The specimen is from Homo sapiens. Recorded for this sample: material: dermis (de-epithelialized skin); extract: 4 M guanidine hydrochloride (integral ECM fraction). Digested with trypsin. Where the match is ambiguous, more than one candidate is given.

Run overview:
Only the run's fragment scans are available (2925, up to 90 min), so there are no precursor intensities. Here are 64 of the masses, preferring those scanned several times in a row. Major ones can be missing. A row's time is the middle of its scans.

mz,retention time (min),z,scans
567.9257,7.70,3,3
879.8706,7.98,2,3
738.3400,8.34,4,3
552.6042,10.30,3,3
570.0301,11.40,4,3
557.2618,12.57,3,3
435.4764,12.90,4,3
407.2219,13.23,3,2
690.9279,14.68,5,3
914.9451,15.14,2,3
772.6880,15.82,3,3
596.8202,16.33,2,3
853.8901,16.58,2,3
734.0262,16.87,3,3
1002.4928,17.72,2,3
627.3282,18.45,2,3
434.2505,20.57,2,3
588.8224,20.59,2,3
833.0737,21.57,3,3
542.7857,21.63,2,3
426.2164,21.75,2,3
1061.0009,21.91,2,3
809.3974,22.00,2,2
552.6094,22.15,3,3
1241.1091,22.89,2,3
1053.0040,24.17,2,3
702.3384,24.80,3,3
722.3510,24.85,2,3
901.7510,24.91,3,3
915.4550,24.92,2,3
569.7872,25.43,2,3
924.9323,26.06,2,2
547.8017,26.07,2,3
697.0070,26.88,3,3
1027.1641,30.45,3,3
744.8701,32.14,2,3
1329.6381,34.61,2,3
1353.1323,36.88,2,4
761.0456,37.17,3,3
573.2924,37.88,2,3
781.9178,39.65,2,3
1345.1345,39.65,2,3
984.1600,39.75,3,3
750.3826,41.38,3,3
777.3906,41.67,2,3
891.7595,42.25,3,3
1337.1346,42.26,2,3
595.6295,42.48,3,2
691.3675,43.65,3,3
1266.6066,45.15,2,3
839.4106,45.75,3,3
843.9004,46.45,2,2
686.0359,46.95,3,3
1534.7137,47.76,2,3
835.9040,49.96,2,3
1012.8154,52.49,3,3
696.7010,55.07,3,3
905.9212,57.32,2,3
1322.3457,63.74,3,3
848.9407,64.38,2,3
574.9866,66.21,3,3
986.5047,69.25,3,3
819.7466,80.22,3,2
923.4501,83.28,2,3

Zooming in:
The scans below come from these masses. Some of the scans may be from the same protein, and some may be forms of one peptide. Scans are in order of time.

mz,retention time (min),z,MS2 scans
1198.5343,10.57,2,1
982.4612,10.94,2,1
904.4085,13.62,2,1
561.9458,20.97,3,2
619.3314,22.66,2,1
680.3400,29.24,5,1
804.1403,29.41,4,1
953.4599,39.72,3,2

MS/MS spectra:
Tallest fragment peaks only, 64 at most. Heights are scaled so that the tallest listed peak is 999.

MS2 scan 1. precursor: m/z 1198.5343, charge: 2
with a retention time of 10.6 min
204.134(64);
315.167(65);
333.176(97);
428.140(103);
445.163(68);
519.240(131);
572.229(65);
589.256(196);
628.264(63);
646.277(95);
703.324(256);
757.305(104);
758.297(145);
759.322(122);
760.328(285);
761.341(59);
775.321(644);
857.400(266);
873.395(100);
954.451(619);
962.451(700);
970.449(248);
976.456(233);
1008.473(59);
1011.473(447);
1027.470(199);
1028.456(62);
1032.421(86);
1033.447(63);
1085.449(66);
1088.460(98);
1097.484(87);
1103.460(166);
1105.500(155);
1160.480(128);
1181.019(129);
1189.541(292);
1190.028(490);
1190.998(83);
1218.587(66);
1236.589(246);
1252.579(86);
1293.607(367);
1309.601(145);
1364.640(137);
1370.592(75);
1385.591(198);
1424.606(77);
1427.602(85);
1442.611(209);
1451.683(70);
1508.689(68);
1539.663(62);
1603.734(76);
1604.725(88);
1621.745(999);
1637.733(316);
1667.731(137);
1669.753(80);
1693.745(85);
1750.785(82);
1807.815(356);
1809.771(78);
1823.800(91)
Best match: unknown

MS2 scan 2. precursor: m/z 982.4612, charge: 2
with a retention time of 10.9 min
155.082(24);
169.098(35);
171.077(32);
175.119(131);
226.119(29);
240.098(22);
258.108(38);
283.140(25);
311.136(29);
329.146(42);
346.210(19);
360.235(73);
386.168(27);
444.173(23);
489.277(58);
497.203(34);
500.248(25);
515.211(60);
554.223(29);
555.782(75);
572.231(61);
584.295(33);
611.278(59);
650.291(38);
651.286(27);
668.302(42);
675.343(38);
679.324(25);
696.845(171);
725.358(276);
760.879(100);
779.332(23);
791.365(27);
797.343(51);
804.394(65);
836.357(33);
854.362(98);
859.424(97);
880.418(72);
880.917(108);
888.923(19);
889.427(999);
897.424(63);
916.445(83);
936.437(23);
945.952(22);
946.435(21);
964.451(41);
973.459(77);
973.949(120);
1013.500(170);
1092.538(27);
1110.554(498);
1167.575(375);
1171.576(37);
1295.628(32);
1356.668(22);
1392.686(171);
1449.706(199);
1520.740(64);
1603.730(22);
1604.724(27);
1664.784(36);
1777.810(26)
Best match: GEP(+15.99)GSAGPQGPPGPSGEEGKR
Conf.: likely, 75%
From: Collagen alpha-2(I) chain (COL1A2, P08123), if the peptide is right
Interpreted peaks: 889.427 = y19++, 1110.554 = y11+, 1167.575 = y12+, 725.358 = y15++, 1449.706 = y15+, 1392.686 = y14+, 696.845 = y14++, 1013.500 = y10+, 175.119 = y1+, 973.949 = parent-NH3++, 880.917 = y19-NH3++, 760.879 = y16++, 854.362 = b10+, 859.424 = y8+, 916.445 = y9+, 973.459 = parent-H2O++, 555.782 = y11++, 360.235 = y3+, 880.418 = y19-H2O++, 804.394 = y17++, 1520.740 = y16+, 572.231 = b7+, 515.211 = b6+, 489.277 = y4+, 797.343 = b9+, 329.146 = int. P(+15.99)GSA, 258.108 = int. P(+15.99)GS, 675.343 = y6+, 1664.784 = y18+, 497.203 = b6-H2O+, 584.295 = y12++, 836.357 = b10-H2O+, 1295.628 = y13+, 171.077 = int. P(+15.99)G, 226.119 = int. PQ, 554.223 = b7-H2O+, 1092.538 = y11-H2O+, 386.168 = int. P(+15.99)GSAG, 283.140 = int. GPQ, 155.082 = int. GP, 444.173 = b5+, 779.332 = b9-H2O+, 240.098 = int. P(+15.99)GS-H2O

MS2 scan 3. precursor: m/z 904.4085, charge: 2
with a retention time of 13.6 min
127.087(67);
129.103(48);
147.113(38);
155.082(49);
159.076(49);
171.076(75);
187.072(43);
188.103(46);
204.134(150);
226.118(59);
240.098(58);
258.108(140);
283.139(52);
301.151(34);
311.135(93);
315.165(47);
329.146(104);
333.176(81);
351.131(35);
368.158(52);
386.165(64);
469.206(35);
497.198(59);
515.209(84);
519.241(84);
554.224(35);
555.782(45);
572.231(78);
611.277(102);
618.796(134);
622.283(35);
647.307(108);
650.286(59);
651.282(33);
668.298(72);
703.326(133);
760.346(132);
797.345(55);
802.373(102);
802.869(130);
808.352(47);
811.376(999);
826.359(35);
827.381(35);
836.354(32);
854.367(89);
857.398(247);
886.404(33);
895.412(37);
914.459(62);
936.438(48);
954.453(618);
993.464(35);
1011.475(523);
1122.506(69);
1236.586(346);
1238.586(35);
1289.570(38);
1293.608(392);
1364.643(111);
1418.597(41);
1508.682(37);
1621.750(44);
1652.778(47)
Best match: GEP(+15.99)GSAGPQGPPGPSGEEGK
Conf.: likely, 75%
From: Collagen alpha-2(I) chain (COL1A2, P08123), if the peptide is right
Interpreted peaks: 811.376 = y18++, 954.453 = y10+, 1011.475 = y11+, 1293.608 = y14+, 1236.586 = y13+, 857.398 = y9+, 204.134 = y2+, 258.108 = int. P(+15.99)GS, 618.796 = y13++, 703.326 = y7+, 760.346 = y8+, 802.869 = y18-NH3++, 1364.643 = y15+, 647.307 = y14++, 329.146 = int. P(+15.99)GSA, 802.373 = y18-H2O++, 854.367 = b10+, 519.241 = y5+, 515.209 = b6+, 333.176 = y3+, 572.231 = b7+, 171.076 = int. P(+15.99)G, 1122.506 = y12-NH3+, 127.087 = int. GP-CO, 386.165 = int. P(+15.99)GSAG, 226.118 = int. PQ, 497.198 = b6-H2O+, 240.098 = int. P(+15.99)GS-H2O, 797.345 = b9+, 283.139 = int. GPQ, 155.082 = int. GP, 159.076 = a2+, 129.103 = y1-H2O+, 936.438 = y10-H2O+, 315.165 = y3-H2O+, 1621.750 = y18+, 187.072 = b2+, 147.113 = y1+, 1289.570 = b15+, 993.464 = y11-H2O+, 554.224 = b7-H2O+, 836.354 = b10-H2O+

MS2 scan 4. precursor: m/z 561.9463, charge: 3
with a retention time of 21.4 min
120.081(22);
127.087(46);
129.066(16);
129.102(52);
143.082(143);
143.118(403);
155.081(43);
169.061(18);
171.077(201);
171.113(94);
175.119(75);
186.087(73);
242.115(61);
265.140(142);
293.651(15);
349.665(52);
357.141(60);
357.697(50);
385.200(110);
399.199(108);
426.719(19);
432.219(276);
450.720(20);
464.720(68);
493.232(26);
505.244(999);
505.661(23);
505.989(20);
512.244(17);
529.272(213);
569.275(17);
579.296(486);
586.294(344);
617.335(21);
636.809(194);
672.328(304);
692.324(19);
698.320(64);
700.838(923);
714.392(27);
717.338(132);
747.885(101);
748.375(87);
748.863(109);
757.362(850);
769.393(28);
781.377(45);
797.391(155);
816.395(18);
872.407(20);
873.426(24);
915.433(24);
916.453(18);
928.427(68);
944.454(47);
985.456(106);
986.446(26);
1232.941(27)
Best match: GLP(+15.99)GADGRAGVMGPP(+15.99)GSR
Conf.: likely, 75%
From: Collagen alpha-2(I) chain (COL1A2, P08123), if the peptide is right
Interpreted peaks: 505.244 = y16+++, 700.838 = y15++, 757.362 = y16++, 579.296 = y12++, 143.118 = a2+, 586.294 = y6+, 672.328 = y14++, 432.219 = y4+, 529.272 = y5+, 171.077 = int. P(+15.99)G, 636.809 = y13++, 143.082 = int. P(+15.99)G-CO, 265.140 = y5++, 717.338 = y7+, 171.113 = b2+, 175.119 = y1+, 242.115 = int. P(+15.99)GA, 357.141 = int. P(+15.99)GAD, 944.454 = y10+, 127.087 = int. GP-CO, 155.081 = int. GP, 873.426 = y9+, 692.324 = y15-NH3++, 512.244 = y5-NH3+, 129.066 = int. GA, 293.651 = y6++

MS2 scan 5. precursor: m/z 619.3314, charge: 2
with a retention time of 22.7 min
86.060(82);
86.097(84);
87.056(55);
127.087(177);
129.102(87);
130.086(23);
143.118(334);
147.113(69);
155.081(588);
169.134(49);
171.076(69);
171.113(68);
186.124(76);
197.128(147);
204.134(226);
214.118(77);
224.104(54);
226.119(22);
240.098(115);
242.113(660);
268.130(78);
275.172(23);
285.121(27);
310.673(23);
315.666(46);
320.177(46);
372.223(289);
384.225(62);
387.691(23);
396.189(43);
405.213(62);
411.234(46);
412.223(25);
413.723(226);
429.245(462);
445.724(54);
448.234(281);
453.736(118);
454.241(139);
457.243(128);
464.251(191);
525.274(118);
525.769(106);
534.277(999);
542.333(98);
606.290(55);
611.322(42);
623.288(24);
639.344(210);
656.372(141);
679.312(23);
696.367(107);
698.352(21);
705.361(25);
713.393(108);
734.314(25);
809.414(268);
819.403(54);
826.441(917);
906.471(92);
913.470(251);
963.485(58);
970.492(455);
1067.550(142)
Best match: GLPGSP(+15.99)GNIGPAGK
Conf.: very likely, 90%
From: Collagen alpha-2(I) chain (COL1A2, P08123)
Interpreted peaks: 534.277 = y12++, 826.441 = y9+, 242.113 = int. PGS, 155.081 = int. PG, 429.245 = y5+, 970.492 = y11+, 143.118 = a2+, 372.223 = y4+, 448.234 = y10-H2O++, 809.414 = b9+, 913.470 = y10+, 413.723 = y9++, 204.134 = y2+, 639.344 = y7-NH3+, 127.087 = int. PG-CO, 1067.550 = y12+, 656.372 = y7+, 457.243 = y10++, 525.274 = b6+, 713.393 = y8+, 696.367 = y8-NH3+, 525.769 = y12-NH3++, 542.333 = y6+, 129.102 = y1-H2O+, 86.097 = imm L/I, 186.124 = y2-H2O+, 147.113 = y1+, 171.076 = int. P(+15.99)G, 171.113 = b2+, 405.213 = y9-NH3++, 384.225 = a5+, 963.485 = b11+, 87.056 = imm N, 224.104 = int. PGS-H2O, 320.177 = y7-NH3++, 285.121 = int. P(+15.99)GN, 412.223 = b5+, 275.172 = y3+, 130.086 = y1-NH3+, 679.312 = b8-NH3+, 226.119 = int. GPA

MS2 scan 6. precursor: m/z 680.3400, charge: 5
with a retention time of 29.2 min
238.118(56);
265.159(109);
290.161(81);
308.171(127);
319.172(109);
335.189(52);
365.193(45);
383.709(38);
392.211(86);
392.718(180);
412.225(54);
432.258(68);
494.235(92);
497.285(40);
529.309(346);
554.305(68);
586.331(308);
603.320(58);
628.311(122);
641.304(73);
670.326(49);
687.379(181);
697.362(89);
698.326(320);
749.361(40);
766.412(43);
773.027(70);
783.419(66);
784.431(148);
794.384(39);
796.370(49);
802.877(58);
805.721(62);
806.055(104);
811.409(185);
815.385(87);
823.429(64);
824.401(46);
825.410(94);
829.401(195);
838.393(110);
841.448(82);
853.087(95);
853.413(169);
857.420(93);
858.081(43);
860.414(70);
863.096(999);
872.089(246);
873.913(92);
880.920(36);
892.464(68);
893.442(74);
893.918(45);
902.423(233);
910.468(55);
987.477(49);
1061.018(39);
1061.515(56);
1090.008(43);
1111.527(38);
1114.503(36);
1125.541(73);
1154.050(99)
Best match: GLHGEFGLP(+15.99)GPAGP(+15.99)RGERGPP(+15.99)GESGAAGPTGPIGSR
Conf.: long shot, 10%
Lower-ranked matches: GLHGEFGLP(+15.99)GPAGPRGERGP(+15.99)P(+15.99)GESGAAGPTGPIGSR (long shot, 10%); GLHGEFGLP(+15.99)GP(+15.99)AGPRGERGPP(+15.99)GESGAAGPTGPIGSR (long shot, 10%)
From: Collagen alpha-2(I) chain (COL1A2, P08123), if the peptide is right
Interpreted peaks under the best match: 863.096 = y28+++, 529.309 = y5+, 698.326 = b7+, 586.331 = y6+, 872.089 = b28+++, 829.401 = b26+++, 811.409 = b8+, 687.379 = y7+, 392.718 = y8++, 784.431 = y8+, 308.171 = b3+, 265.159 = y5++, 319.172 = y3+, 806.055 = b25+++ iso1, 825.410 = y27+++, 494.235 = b5+, 841.448 = y9+, 290.161 = b3-H2O+, 641.304 = b6+, 432.258 = y4+, 783.419 = a8+, 805.721 = b25+++, 412.225 = y9-H2O++, 335.189 = y7-H2O++, 365.193 = b4+

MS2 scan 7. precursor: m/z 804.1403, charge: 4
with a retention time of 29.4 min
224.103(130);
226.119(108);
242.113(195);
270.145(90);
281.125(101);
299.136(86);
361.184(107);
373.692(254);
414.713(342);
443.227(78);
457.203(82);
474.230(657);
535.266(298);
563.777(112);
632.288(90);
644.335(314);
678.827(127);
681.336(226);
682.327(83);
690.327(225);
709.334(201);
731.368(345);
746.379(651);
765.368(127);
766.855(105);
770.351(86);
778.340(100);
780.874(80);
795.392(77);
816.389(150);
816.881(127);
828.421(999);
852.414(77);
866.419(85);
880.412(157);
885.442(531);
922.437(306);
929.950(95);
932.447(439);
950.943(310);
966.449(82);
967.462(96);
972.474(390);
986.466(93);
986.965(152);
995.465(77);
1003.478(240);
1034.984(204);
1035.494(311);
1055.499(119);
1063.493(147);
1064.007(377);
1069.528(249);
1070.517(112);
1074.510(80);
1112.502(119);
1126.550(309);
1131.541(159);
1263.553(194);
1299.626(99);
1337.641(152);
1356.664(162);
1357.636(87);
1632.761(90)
Best match: GPSGPP(+15.99)GPDGNKGEP(+15.99)GVVGAVGTAGPSGPSGLP(+15.99)GER
Conf.: long shot, 35%
From: Collagen alpha-2(I) chain (COL1A2, P08123), if the peptide is right
Interpreted peaks: 828.421 = y8+, 474.230 = y4+, 885.442 = y9+, 972.474 = y10+, 1064.007 = b25-H2O++, 731.368 = y7+, 414.713 = y8++, 644.335 = y6+, 1035.494 = b24-H2O++, 1126.550 = y12+, 535.266 = y11++, 1069.528 = y11+, 242.113 = b3+, 1263.553 = b14+, 880.412 = b20++, 1337.641 = y15-H2O+, 816.389 = b18++, 224.103 = b3-H2O+, 563.777 = y12++, 226.119 = int. AGP, 361.184 = y3+, 766.855 = b17++, 281.125 = b4-H2O+, 778.340 = b9+, 929.950 = b21++, 632.288 = b14++, 270.145 = int. P(+15.99)GV, 299.136 = b4+, 457.203 = y4-NH3+, 443.227 = y9++

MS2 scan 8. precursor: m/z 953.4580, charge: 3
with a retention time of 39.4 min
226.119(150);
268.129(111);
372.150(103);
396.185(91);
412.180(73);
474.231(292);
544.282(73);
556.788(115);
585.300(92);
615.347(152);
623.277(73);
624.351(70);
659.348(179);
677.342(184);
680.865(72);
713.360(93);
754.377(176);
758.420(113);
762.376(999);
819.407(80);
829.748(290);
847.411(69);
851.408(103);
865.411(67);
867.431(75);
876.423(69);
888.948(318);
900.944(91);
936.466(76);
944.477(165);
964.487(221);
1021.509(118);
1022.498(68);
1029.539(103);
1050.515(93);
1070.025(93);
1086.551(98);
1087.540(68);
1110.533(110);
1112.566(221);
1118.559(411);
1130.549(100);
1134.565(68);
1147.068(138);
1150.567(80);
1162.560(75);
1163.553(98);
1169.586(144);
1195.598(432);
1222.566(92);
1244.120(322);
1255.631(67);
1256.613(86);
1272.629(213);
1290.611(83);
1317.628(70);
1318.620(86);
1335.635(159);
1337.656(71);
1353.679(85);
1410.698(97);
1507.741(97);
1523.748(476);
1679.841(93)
Best match: GEQGPPGPP(+15.99)GFQGLP(+15.99)GPSGPAGEVGKP(+15.99)GER
Conf.: toss-up, 55%
From: Collagen alpha-2(I) chain (COL1A2, P08123), if the peptide is right
Interpreted peaks: 762.376 = y16++, 1523.748 = y16+, 1195.598 = y25++, 1118.559 = y23++, 1244.120 = y26++, 474.231 = y4+, 1112.566 = y11+, 1272.629 = y27++, 677.342 = y14++, 659.348 = y6+, 944.477 = y9+, 1335.635 = b14+, 226.119 = int. GPA, 1169.586 = y12+, 1147.068 = y24++, 556.788 = y11++, 758.420 = y7+, 268.129 = int. GPP(+15.99), 372.150 = b4+, 1410.698 = y15+, 1070.025 = y22++, 1222.566 = b13+, 585.300 = y12++, 1256.613 = y13+, 1318.620 = b14-NH3+, 1353.679 = y14+, 412.180 = int. EQGP, 623.277 = b7+, 1317.628 = b14-H2O+

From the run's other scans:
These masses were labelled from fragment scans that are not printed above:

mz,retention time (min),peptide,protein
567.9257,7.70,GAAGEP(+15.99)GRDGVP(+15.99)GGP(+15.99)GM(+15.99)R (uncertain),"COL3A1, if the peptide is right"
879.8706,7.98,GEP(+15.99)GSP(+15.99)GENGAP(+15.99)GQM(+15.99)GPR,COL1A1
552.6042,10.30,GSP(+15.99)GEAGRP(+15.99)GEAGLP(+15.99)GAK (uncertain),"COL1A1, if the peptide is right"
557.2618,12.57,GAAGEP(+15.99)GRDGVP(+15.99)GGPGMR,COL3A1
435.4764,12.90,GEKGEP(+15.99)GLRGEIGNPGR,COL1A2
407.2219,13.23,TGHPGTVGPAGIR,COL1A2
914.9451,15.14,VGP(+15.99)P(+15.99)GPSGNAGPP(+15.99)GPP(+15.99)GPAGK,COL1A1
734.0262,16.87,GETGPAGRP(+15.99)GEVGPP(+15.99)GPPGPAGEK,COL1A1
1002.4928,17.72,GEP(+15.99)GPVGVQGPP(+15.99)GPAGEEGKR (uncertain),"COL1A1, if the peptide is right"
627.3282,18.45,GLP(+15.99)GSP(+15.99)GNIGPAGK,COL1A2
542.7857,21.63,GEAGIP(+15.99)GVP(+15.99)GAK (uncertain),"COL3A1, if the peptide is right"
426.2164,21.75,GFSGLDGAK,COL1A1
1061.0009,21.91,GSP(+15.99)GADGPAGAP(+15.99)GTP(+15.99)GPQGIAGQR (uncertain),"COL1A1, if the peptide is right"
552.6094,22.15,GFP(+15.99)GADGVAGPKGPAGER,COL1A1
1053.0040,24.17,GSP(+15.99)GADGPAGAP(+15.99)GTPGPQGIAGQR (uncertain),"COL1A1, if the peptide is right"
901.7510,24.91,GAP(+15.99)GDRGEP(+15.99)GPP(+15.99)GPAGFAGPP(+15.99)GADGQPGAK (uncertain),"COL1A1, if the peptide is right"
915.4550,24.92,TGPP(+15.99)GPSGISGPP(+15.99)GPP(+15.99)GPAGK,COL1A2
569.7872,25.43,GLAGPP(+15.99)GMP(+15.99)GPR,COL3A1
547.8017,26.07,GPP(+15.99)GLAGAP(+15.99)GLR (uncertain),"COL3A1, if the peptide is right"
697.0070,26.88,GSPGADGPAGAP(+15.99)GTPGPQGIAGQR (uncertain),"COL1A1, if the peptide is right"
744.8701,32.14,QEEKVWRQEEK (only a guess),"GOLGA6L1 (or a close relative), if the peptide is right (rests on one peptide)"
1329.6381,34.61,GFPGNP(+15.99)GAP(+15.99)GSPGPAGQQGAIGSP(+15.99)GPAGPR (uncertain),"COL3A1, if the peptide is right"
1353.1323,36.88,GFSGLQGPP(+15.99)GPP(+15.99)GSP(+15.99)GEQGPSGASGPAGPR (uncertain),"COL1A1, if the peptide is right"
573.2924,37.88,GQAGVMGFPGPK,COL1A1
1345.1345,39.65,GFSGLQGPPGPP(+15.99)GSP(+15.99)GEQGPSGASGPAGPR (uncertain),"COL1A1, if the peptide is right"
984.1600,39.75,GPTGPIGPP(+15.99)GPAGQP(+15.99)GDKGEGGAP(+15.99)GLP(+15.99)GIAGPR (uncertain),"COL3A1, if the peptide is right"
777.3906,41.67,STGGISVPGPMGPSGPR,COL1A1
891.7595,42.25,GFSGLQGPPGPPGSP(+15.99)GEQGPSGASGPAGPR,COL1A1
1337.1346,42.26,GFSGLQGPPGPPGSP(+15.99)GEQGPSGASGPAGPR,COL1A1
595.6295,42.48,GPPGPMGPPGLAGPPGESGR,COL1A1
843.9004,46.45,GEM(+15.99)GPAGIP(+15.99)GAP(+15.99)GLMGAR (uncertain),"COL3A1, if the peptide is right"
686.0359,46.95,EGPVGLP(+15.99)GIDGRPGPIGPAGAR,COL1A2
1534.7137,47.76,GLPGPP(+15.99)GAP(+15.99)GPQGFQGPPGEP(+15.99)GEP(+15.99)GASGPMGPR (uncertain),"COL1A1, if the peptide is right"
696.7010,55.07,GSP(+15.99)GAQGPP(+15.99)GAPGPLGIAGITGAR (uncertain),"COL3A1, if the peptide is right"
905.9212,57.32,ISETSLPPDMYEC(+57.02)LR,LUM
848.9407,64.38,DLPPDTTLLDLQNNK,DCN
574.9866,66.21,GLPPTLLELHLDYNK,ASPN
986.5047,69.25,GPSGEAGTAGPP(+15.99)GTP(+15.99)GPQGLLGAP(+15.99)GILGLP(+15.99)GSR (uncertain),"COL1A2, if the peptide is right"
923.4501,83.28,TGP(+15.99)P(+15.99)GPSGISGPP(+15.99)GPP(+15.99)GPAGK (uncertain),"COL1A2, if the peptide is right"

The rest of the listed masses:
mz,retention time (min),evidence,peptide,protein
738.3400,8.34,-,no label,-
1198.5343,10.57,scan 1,no label,-
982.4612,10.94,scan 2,GEP(+15.99)GSAGPQGPPGPSGEEGKR (uncertain),"COL1A2, if the peptide is right"
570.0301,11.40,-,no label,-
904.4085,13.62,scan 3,GEP(+15.99)GSAGPQGPPGPSGEEGK (uncertain),"COL1A2, if the peptide is right"
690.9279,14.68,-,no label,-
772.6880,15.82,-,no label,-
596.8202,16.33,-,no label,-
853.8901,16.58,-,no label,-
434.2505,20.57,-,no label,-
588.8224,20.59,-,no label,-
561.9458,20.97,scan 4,GLP(+15.99)GADGRAGVMGPP(+15.99)GSR (uncertain),"COL1A2, if the peptide is right"
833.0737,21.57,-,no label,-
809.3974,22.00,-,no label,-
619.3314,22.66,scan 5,GLPGSP(+15.99)GNIGPAGK,COL1A2
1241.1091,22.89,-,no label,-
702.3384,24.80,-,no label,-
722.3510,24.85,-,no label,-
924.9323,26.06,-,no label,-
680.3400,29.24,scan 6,GLHGEFGLP(+15.99)GPAGP(+15.99)RGERGPP(+15.99)GESGAAGPTGPIGSR (only a guess),"COL1A2, if the peptide is right"
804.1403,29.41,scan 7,GPSGPP(+15.99)GPDGNKGEP(+15.99)GVVGAVGTAGPSGPSGLP(+15.99)GER (only a guess),"COL1A2, if the peptide is right"
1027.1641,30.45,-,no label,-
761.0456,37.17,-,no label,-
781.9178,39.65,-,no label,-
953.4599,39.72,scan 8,GEQGPPGPP(+15.99)GFQGLP(+15.99)GPSGPAGEVGKP(+15.99)GER (uncertain),"COL1A2, if the peptide is right"
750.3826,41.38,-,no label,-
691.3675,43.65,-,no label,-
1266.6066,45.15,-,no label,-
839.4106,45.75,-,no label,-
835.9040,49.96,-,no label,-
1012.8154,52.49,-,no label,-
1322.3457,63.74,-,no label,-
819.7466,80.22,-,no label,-